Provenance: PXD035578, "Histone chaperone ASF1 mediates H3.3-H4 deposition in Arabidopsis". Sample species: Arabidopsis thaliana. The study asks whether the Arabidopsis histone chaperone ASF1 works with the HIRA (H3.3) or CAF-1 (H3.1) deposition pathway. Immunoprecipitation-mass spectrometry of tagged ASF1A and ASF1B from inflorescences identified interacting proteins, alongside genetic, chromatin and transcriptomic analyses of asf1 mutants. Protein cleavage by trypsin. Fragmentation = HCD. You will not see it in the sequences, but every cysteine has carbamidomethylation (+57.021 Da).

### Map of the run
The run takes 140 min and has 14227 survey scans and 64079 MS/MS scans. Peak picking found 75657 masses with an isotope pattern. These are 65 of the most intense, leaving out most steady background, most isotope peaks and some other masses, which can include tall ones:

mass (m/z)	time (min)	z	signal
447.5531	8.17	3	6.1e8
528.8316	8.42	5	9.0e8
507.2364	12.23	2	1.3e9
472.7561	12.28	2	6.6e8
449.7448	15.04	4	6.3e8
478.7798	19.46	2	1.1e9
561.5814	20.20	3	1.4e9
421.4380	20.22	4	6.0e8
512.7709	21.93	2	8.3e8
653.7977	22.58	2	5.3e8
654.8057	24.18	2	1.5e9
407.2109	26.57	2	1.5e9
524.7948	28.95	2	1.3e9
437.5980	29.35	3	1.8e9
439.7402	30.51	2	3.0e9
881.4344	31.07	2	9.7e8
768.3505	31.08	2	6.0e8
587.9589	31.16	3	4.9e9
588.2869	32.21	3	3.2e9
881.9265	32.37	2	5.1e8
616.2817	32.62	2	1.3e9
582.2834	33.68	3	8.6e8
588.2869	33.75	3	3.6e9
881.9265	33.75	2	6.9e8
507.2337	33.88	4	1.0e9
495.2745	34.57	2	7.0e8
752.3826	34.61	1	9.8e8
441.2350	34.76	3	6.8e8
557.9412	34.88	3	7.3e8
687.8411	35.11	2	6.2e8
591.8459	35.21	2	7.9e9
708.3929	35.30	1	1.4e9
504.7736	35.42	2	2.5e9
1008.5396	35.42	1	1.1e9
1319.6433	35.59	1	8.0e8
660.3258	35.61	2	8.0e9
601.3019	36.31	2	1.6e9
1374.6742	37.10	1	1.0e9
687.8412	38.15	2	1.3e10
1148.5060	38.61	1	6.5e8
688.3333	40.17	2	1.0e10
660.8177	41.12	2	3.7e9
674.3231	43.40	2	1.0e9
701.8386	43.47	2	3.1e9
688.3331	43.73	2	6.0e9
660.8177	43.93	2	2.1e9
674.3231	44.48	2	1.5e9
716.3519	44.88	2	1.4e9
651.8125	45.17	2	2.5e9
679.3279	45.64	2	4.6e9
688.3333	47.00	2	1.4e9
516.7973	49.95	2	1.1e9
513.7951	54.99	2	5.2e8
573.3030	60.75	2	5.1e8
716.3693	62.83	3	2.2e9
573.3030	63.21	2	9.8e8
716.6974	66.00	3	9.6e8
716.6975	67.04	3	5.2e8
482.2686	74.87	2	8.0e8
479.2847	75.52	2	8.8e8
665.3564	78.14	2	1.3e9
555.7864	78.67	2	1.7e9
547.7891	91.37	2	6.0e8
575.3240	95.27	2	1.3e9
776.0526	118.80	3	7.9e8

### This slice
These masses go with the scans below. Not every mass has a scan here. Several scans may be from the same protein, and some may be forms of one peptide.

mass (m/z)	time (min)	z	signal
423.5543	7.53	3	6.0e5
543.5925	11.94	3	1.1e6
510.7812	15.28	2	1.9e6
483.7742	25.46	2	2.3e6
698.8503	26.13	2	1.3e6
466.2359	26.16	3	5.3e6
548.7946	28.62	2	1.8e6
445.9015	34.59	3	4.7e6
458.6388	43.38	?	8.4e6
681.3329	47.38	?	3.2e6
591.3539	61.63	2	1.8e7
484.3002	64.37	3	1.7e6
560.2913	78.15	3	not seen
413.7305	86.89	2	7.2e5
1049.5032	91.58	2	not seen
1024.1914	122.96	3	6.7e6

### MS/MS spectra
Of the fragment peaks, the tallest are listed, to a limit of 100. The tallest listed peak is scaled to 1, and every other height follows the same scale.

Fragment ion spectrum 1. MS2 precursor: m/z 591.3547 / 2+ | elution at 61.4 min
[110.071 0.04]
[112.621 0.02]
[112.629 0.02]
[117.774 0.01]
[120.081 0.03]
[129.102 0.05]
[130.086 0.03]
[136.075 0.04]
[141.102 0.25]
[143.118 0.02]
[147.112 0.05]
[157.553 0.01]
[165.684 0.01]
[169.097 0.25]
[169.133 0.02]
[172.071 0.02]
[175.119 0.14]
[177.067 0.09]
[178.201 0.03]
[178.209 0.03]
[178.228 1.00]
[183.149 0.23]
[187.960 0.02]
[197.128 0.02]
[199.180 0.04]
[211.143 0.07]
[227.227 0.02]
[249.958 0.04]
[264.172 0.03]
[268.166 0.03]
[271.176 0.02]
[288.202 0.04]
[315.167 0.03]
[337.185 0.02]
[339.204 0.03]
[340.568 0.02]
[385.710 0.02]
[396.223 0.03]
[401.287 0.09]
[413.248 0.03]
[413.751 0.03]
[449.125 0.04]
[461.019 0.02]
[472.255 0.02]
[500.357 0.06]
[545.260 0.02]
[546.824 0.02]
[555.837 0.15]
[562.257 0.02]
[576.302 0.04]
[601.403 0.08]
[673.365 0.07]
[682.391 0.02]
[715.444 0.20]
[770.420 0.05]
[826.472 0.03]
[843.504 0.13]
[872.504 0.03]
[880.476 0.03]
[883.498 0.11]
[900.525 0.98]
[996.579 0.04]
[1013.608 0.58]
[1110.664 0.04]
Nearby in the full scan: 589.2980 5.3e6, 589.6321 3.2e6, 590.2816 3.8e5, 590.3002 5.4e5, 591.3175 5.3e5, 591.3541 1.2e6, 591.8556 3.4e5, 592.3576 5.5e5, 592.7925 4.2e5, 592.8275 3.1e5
Rank 1: APLGQNTVLLR (confident)
Protein: Large ribosomal subunit protein eL18y (RPL18B, P42791) (or a close relative)
Marked peaks:
- 141.102: a2
- 169.097: b2
- 175.119: y1
- 183.149: int(PL-28)
- 211.143: int(PL)
- 264.172: b3-18
- 268.166: int(PLG)
- 271.176: y2-17
- 288.202: y2
- 315.167: int(NTV)
- 339.204: b4
- 396.223: int(PLGQ)
- 401.287: y3
- 413.248: y7-18^2
- 413.751: y7-18^2 isotope
- 500.357: y4
- 546.824: y10-18^2
- 555.837: y10^2
- 601.403: y5
- 715.444: y6
- 826.472: y7-17
- 843.504: y7
- 883.498: y8-17
- 900.525: y8
- 996.579: y9-17
- 1013.608: y9
- 1110.664: y10

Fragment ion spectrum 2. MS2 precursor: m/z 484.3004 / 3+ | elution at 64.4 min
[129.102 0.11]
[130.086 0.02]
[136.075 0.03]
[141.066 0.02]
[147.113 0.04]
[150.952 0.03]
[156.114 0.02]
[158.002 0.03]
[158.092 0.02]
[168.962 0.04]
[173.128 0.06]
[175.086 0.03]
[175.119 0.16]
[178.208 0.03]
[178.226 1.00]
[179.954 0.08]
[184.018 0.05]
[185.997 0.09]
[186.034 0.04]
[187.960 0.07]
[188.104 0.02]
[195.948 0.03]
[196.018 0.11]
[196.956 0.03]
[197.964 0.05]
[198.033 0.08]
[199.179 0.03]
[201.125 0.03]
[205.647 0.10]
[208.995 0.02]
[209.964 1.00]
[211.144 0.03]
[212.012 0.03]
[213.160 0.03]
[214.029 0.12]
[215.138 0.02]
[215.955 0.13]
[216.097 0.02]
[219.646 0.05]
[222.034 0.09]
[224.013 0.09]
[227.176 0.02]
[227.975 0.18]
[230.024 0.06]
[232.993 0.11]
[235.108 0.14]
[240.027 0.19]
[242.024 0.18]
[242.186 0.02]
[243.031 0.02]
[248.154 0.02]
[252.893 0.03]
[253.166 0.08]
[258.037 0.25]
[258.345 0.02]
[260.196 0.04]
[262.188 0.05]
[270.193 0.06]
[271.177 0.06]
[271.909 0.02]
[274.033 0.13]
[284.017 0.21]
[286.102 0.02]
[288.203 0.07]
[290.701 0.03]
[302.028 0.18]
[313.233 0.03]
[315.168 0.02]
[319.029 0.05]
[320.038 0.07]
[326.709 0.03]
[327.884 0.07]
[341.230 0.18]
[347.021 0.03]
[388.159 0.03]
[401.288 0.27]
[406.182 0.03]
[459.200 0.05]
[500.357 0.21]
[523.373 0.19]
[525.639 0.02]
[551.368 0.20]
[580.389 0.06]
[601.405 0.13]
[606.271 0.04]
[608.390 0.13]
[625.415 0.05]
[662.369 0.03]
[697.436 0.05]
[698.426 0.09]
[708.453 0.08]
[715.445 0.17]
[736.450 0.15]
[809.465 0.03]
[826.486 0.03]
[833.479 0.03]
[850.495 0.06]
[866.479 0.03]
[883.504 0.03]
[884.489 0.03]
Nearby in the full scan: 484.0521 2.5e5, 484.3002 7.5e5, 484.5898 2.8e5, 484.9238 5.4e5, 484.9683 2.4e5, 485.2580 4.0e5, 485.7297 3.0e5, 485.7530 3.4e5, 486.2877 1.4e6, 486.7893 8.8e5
Relative to scan 1, this peptide measures about 269.18 Da heavier. The peaks in common include scan 1's y1, y2, y3, y4, y5 and y6. Moved by the same mass: that scan's b4 to 608.390 (b6 here).
Rank 1: LRAPLGQNTVLLR (confident)
Protein: Large ribosomal subunit protein eL18y (RPL18B, P42791) (or a close relative)
Marked peaks:
- 158.092: y1-17
- 175.119: y1
- 219.646: b4^2
- 253.166: b2-17
- 270.193: b2
- 271.177: y2-17
- 288.203: y2
- 313.233: a3
- 315.168: int(NTV)
- 341.230: b3
- 401.288: y3
- 500.357: y4
- 523.373: a5
- 551.368: b5
- 601.405: y5
- 608.390: b6
- 697.436: y6-18
- 698.426: y6-17
- 708.453: a7
- 715.445: y6
- 736.450: b7
- 826.486: y7-17
- 850.495: b8
- 883.504: y8-17

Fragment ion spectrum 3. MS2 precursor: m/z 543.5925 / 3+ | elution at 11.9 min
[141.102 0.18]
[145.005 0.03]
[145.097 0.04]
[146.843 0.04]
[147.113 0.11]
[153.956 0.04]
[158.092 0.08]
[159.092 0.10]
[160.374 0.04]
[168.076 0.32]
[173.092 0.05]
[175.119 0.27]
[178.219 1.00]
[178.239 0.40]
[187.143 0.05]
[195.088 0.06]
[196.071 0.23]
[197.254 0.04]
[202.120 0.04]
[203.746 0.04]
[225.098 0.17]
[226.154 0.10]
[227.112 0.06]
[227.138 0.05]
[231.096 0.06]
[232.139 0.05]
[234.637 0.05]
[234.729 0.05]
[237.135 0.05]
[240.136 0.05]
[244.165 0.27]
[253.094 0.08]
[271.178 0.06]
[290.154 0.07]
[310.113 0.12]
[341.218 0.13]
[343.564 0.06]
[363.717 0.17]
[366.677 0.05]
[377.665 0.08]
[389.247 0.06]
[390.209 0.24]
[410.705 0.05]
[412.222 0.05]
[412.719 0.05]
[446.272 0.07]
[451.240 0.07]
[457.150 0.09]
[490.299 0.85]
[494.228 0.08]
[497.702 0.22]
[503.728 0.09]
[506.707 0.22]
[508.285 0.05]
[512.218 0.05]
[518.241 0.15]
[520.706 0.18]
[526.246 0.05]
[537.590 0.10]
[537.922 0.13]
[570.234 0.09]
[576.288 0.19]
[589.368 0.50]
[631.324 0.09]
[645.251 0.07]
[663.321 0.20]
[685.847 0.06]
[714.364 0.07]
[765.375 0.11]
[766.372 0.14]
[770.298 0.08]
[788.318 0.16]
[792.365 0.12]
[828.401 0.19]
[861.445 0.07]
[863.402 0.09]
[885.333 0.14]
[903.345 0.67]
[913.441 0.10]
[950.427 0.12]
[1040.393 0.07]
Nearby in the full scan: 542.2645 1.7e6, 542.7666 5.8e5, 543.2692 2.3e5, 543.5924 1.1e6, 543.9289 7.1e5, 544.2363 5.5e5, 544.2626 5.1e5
Rank 1: EESRGNDDHVTTIR (confident)
Protein: 14-3-3-like protein GF14 phi (GRF4, P46077)
Marked peaks:
- 158.092: y1-17
- 175.119: y1
- 231.096: a2
- 271.178: y2-17
- 363.717: y6^2
- 389.247: y3
- 412.222: y7-18^2
- 412.719: y7-17^2
- 490.299: y4
- 520.706: b9^2
- 537.590: precursor-18^3
- 537.922: precursor-17^3
- 570.234: b10^2
- 589.368: y5
- 685.847: y12^2
- 788.318: b7
- 885.333: b8-18
- 903.345: b8

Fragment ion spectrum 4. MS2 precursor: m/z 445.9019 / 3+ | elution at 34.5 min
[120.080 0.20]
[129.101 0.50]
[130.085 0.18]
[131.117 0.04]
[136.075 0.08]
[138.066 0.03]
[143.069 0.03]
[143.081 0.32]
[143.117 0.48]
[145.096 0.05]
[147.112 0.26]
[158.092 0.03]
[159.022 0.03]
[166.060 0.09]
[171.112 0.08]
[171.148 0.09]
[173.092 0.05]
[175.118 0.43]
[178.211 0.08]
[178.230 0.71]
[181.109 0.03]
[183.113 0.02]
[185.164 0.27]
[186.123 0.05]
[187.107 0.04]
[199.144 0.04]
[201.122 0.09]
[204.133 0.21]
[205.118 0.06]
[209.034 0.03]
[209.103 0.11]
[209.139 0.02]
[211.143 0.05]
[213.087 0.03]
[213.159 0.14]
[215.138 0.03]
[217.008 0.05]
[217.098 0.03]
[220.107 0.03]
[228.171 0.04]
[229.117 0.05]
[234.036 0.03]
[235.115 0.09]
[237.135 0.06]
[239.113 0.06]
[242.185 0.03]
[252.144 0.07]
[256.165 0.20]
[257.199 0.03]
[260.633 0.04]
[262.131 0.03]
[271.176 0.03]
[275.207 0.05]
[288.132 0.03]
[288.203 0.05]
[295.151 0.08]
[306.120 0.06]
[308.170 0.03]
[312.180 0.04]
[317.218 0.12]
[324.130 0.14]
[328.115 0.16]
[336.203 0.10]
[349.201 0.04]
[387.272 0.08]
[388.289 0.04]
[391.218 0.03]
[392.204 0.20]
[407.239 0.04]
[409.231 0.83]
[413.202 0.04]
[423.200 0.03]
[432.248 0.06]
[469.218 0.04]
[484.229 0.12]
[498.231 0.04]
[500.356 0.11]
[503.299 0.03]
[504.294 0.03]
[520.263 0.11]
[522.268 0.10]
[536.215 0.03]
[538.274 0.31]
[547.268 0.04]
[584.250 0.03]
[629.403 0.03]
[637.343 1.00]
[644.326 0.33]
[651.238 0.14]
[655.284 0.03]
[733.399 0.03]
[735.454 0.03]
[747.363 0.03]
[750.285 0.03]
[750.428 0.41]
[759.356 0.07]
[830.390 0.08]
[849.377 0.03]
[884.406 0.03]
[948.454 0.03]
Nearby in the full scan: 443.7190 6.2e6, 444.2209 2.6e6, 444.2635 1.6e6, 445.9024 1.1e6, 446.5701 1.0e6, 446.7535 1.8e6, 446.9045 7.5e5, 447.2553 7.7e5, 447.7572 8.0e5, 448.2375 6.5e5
Rank 1: AVVVHADPDDLGK (confident)
Protein: Superoxide dismutase [Cu-Zn] 1 (CSD1, P24704) (or a close relative)
Marked peaks:
- 129.101: y1-18
- 130.085: y1-17
- 143.117: a2
- 147.112: y1
- 171.112: b2
- 186.123: y2-18
- 187.107: y2-17
- 204.133: y2
- 242.185: a3
- 317.218: y3
- 432.248: y4
- 484.229: y9^2
- 547.268: y5
- 644.326: y6
- 759.356: y7
- 830.390: y8

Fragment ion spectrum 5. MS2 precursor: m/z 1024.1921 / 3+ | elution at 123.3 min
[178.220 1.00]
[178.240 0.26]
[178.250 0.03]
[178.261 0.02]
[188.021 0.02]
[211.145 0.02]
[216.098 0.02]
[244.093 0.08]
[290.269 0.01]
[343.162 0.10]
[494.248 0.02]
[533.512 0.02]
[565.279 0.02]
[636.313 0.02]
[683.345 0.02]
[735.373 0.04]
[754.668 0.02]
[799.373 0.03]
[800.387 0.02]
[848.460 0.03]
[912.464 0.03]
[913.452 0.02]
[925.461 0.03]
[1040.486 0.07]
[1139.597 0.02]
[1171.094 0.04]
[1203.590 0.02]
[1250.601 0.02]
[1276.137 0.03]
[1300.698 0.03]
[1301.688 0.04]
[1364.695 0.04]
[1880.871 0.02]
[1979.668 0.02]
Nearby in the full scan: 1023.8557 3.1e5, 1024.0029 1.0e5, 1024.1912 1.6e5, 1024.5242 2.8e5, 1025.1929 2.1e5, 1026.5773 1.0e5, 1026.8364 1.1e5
Rank 1: unassigned
A peptide near this m/z would explain some peaks: NEVLPLPGVGKEDLEDPQNLLYAGVM[Oxidation]SR (3+), giving b2 244.093, b3 343.162, y5 565.279, y6 636.313, y7 799.373, y8 912.464, y12 1364.695

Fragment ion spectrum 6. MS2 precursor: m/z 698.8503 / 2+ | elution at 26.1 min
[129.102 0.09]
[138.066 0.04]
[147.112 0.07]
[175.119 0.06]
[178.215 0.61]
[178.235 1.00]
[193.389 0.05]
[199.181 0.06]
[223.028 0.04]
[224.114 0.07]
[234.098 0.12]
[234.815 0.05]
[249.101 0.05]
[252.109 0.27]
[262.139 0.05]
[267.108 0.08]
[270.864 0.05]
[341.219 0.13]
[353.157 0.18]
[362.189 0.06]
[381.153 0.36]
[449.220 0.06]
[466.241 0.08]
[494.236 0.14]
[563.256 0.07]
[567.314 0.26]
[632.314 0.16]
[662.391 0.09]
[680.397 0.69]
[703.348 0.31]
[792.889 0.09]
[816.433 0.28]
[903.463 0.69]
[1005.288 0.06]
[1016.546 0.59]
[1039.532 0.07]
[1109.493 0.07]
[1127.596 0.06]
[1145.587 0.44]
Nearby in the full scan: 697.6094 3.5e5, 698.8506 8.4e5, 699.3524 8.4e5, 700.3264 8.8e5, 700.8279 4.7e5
Rank 1: GGHELSLATGNAGGR (confident)
Protein: Superoxide dismutase [Cu-Zn] 1 (CSD1, P24704)
Marked peaks:
- 175.119: y1
- 224.114: a3
- 234.098: b3-18
- 249.101: int(HE-18)
- 252.109: b3
- 267.108: int(HE)
- 353.157: a4
- 381.153: b4
- 466.241: a5
- 494.236: b5
- 563.256: b6-18
- 632.314: y7
- 703.348: y8
- 816.433: y9
- 903.463: y10
- 1016.546: y11
- 1145.587: y12

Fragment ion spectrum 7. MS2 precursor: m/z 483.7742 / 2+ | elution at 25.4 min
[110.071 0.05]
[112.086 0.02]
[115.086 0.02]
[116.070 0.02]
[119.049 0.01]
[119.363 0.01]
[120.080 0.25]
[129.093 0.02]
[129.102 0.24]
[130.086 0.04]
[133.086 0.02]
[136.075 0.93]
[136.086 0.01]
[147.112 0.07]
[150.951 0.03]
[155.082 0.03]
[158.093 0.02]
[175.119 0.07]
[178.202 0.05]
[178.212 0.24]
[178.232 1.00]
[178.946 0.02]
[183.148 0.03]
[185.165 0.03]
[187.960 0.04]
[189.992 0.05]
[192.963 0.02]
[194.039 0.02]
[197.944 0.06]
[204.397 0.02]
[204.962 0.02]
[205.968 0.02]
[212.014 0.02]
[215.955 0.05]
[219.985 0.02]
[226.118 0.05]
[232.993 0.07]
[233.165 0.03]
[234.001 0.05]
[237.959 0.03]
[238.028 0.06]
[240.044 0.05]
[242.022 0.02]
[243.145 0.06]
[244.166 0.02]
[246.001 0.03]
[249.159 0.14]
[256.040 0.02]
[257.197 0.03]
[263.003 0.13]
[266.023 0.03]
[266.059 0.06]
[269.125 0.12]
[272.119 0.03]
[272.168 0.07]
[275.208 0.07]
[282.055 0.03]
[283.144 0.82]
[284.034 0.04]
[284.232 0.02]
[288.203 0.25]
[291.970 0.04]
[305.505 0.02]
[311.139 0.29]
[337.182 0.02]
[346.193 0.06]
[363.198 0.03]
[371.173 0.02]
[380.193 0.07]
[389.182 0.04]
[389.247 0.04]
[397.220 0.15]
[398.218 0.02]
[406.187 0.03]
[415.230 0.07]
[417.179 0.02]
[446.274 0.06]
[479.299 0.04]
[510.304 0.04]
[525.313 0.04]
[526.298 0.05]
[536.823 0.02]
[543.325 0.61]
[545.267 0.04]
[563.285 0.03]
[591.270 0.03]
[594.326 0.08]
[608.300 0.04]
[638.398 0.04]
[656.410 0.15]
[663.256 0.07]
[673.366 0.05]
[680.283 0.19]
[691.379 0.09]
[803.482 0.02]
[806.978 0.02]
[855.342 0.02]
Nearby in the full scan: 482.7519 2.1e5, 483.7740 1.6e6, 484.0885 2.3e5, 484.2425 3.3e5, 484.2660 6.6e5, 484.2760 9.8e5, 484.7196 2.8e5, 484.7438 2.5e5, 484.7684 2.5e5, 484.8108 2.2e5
Rank 1: YFLPGNKK (confident)
Protein: Mutator-like transposase-like protein (Q9FI74)
Marked peaks:
- 120.080: immonium F
- 129.102: y1-18
- 130.086: y1-17
- 136.075: immonium Y
- 147.112: y1
- 155.082: int(PG)
- 243.145: int(NK)
- 257.197: y2-18
- 269.125: int(PGN)
- 272.168: y5^2
- 275.208: y2
- 283.144: a2
- 311.139: b2
- 389.247: y3
- 397.220: int(PGNK)
- 446.274: y4
- 526.298: y5-17
- 543.325: y5
- 656.410: y6
- 803.482: y7

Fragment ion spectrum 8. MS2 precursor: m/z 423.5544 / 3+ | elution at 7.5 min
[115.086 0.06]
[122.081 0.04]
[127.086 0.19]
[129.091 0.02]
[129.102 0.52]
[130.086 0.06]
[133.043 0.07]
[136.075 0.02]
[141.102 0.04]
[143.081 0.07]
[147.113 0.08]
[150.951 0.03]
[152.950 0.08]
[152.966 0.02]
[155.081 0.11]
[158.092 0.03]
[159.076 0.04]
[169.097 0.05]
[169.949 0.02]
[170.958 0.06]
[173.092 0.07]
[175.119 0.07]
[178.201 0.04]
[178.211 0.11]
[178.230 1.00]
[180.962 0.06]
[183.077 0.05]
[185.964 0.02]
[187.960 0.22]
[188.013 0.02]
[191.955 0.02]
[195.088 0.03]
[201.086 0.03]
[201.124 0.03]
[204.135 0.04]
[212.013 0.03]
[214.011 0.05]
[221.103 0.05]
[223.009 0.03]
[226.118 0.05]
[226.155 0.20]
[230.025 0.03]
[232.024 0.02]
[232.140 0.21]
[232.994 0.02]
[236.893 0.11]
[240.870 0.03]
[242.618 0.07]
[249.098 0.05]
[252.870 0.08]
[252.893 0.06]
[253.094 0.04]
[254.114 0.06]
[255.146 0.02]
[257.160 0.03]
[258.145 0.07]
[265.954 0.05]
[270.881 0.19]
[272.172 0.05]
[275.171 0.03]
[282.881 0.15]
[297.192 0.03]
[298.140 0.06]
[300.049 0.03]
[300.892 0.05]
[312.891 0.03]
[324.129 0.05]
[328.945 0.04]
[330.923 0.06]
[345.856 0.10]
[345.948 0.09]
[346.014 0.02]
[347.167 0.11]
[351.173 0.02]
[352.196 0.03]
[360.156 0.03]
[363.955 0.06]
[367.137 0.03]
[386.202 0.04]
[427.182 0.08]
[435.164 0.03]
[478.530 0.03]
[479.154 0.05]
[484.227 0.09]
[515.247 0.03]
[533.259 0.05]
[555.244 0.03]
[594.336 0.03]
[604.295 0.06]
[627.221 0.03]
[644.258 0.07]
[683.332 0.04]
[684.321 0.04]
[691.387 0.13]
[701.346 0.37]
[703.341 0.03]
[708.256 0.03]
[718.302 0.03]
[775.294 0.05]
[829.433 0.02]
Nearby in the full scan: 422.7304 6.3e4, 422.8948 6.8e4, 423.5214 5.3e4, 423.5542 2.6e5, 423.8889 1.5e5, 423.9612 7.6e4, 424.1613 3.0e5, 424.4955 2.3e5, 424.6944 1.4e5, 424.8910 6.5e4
Rank 1: EAAAPKPAEEQK (confident)
Protein: 14-3-3-like protein GF14 phi (GRF4, P46077)
Marked peaks:
- 129.102: y1-18
- 130.086: y1-17
- 147.113: y1
- 173.092: a2
- 183.077: b2-18
- 201.086: b2
- 254.114: b3-18
- 257.160: y2-18
- 258.145: y2-17
- 275.171: y2
- 351.173: y6^2
- 386.202: y3-18
- 515.247: y4-18
- 533.259: y4
- 604.295: y5
- 683.332: y6-18
- 684.321: y6-17
- 701.346: y6
- 829.433: y7

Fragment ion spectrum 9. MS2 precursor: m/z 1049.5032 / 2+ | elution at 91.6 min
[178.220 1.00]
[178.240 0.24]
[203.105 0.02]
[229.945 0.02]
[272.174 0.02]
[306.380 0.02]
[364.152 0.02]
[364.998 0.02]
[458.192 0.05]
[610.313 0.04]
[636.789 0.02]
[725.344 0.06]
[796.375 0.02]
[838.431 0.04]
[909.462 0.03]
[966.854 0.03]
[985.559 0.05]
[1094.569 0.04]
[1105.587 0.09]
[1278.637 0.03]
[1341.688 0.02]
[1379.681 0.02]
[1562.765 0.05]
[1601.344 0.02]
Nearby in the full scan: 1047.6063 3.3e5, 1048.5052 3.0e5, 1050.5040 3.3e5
Rank 1: TTFDAPSGSEPVAIDFTGTGK (probable)
Protein: Beta-galactosidase 8 (BGAL8, Q9SCV4)
Marked peaks:
- 203.105: b2
- 610.313: y6
- 725.344: y7
- 838.431: y8
- 909.462: y9
- 1105.587: y11
- 1562.765: y16

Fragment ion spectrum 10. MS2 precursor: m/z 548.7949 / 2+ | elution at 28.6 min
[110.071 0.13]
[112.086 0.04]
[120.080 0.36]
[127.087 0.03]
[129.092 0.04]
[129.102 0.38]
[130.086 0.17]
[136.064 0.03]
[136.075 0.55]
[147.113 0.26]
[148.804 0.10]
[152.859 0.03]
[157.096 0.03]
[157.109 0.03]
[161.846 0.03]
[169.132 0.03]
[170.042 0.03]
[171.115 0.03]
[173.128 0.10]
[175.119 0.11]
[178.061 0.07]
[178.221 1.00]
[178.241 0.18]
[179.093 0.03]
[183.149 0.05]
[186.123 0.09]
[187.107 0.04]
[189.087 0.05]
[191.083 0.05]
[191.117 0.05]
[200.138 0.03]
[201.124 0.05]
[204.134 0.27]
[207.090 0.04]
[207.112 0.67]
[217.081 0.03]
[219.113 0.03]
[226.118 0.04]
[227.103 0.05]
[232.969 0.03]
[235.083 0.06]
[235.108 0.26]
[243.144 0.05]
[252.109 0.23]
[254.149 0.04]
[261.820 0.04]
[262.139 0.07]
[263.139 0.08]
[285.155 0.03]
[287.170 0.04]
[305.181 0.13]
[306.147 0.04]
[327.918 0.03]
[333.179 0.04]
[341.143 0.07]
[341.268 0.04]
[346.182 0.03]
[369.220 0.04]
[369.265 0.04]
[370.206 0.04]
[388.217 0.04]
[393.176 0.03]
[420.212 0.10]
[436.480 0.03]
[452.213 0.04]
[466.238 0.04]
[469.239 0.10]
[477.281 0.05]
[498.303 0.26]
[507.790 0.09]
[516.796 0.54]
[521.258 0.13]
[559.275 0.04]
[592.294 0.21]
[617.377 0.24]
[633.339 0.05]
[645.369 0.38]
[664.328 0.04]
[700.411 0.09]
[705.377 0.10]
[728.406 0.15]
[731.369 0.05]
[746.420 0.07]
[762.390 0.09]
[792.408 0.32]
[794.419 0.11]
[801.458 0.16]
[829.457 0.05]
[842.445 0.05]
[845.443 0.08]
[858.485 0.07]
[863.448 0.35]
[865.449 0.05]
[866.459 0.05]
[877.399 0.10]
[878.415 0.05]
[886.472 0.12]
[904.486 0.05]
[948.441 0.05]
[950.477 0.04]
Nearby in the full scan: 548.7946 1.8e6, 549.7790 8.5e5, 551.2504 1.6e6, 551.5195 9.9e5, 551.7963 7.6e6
Rank 1: RLVEFM[Oxidation]TGK (confident)
Protein: Large ribosomal subunit protein eL18y (RPL18B, P42791) (or a close relative)
Marked peaks:
- 112.086: immonium R-17
- 120.080: immonium F
- 129.102: y1-18
- 130.086: y1-17
- 147.113: y1
- 186.123: y2-18
- 187.107: y2-17
- 204.134: y2
- 287.170: y3-18
- 305.181: y3
- 341.268: a3
- 369.265: b3
- 388.217: y4-64
- 452.213: y4
- 498.303: b4
- 516.796: precursor-64^2
- 617.377: a5
- 645.369: b5
- 664.328: y6-64
- 728.406: b6-64
- 792.408: b6
- 829.457: b7-64
- 886.472: b8-64
- 950.477: b8

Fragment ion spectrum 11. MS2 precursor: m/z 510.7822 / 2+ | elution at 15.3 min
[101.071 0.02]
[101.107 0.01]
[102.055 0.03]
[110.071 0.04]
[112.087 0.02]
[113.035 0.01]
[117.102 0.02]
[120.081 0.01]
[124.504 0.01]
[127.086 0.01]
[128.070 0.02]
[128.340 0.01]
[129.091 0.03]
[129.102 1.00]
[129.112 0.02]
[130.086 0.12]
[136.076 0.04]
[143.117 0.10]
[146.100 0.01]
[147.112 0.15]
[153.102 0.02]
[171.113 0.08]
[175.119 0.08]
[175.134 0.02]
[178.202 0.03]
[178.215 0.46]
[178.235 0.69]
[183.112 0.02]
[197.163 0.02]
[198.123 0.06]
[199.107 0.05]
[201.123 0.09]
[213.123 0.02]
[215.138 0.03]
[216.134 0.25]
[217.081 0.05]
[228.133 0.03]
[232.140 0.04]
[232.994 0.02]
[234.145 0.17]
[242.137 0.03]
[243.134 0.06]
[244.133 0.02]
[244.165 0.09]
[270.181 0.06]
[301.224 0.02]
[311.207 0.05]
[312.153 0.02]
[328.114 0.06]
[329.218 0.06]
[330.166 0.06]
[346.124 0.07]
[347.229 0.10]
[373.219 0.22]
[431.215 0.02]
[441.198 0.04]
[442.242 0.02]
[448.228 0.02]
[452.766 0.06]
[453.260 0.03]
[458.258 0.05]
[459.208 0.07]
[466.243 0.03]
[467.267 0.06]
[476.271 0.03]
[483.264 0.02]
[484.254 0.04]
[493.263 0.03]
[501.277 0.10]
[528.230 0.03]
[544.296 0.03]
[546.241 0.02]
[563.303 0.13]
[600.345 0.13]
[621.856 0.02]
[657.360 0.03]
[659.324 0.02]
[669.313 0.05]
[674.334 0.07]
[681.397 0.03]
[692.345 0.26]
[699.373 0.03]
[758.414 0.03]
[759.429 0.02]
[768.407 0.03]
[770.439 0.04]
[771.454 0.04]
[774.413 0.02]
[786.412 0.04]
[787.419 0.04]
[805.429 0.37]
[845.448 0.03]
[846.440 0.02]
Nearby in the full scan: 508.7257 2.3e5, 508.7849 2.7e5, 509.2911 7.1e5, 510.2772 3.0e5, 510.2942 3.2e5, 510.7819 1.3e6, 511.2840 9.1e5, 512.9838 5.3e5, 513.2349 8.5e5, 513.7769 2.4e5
Rank 1: SKIESELSK (confident)
Protein: 14-3-3-like protein GF14 phi (GRF4, P46077)
Marked peaks:
- 101.107: immonium K
- 102.055: immonium E
- 129.102: y1-18
- 130.086: y1-17
- 147.112: y1
- 198.123: b2-18
- 199.107: b2-17
- 216.134: b2
- 234.145: y2
- 301.224: a3
- 311.207: b3-18
- 312.153: int(IES-18)
- 328.114: int(ESE-18)
- 329.218: b3
- 330.166: int(IES)
- 346.124: int(ESE)
- 347.229: y3
- 458.258: b4
- 459.208: int(IESE)
- 467.267: y8^2
- 476.271: y4
- 563.303: y5
- 674.334: b6
- 692.345: y6
- 759.429: a7
- 787.419: b7
- 805.429: y7

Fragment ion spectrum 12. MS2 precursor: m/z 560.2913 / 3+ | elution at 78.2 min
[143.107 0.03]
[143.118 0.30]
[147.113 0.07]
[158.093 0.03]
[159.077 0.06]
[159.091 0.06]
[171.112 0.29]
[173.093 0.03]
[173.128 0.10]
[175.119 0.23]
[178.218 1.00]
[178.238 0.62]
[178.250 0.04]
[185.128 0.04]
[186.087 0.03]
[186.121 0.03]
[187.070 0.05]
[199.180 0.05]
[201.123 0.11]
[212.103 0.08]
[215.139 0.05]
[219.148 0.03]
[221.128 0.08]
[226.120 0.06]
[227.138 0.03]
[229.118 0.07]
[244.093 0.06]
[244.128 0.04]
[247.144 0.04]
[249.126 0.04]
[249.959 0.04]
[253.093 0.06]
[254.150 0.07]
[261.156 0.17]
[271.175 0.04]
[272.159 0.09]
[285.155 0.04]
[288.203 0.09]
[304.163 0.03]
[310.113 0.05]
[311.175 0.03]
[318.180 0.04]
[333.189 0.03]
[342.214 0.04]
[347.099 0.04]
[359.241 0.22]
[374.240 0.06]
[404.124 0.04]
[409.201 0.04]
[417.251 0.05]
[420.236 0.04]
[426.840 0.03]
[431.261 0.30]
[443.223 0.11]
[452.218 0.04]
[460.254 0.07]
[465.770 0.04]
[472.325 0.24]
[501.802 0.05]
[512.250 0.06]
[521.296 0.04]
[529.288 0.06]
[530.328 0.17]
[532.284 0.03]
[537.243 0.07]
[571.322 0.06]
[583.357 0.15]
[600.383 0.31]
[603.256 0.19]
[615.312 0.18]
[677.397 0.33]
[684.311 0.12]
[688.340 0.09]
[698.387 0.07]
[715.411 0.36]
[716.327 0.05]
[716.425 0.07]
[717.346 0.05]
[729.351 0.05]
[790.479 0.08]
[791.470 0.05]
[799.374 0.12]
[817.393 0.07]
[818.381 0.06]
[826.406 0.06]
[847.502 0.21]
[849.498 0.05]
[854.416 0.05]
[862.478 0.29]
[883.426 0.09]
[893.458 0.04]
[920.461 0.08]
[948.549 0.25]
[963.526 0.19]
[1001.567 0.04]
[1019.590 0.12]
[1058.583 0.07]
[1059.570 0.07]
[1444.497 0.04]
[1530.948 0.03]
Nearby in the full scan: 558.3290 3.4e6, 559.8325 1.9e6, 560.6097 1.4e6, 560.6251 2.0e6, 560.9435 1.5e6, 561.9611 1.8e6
Rank 1: KAGGECLTFDQLALR (confident)
Protein: Large ribosomal subunit protein eL18y (RPL18B, P42791) (or a close relative)
Marked peaks:
- 158.093: y1-17
- 175.119: y1
- 186.087: int(AGG)
- 244.093: int(GGE)
- 271.175: y2-17
- 288.203: y2
- 342.214: y3-17
- 359.241: y3
- 404.124: int(GGEC)
- 409.201: b8^2
- 443.223: b5
- 472.325: y4
- 583.357: y5-17
- 600.383: y5
- 603.256: b6
- 698.387: y6-17
- 715.411: y6
- 799.374: b8-18
- 817.393: b8
- 862.478: y7
- 963.526: y8

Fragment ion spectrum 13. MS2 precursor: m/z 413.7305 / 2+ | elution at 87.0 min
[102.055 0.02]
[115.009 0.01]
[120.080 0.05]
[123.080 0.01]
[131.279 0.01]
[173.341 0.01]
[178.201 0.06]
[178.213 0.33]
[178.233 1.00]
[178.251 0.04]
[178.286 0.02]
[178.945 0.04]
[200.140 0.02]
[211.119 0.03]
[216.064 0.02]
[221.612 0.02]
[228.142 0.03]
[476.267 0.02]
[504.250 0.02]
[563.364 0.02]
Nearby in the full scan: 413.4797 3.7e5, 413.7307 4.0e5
Rank 1: unassigned

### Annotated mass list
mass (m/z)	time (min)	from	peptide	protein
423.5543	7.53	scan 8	EAAAPKPAEEQK	GRF4
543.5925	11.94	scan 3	EESRGNDDHVTTIR	GRF4
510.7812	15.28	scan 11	SKIESELSK	GRF4
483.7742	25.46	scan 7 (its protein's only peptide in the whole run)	YFLPGNKK	Mutator-like transposase-like protein (Q9FI74) (rests on one peptide)
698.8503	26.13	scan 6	GGHELSLATGNAGGR	CSD1
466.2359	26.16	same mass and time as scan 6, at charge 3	GGHELSLATGNAGGR	CSD1
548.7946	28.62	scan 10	RLVEFM[Oxidation]TGK	RPL18B (or a close relative)
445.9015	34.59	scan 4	AVVVHADPDDLGK	CSD1 (or a close relative)
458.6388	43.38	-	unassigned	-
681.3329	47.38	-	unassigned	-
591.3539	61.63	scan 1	APLGQNTVLLR	RPL18B (or a close relative)
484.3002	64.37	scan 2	LRAPLGQNTVLLR	RPL18B (or a close relative)
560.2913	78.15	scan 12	KAGGECLTFDQLALR	RPL18B (or a close relative)
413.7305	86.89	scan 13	unassigned	-
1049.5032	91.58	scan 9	TTFDAPSGSEPVAIDFTGTGK	BGAL8
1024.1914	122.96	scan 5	unassigned	-

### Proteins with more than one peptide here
- Scans 1, 2, 10 and 12: 4 peptides of Large ribosomal subunit protein eL18y (RPL18B, P42791). These scans cover residues 66-74 and 114-139 of its 187 residues. Each could also come from a close relative.
- Scans 3, 8 and 11: 3 peptides of 14-3-3-like protein GF14 phi (GRF4, P46077). These scans cover residues 79-92, 96-104 and 254-265 of its 267 residues.
- Scans 4 and 6: 2 peptides of Superoxide dismutase [Cu-Zn] 1 (CSD1, P24704). These scans cover residues 115-142 of its 152 residues. 1 of the peptides could also come from a close relative.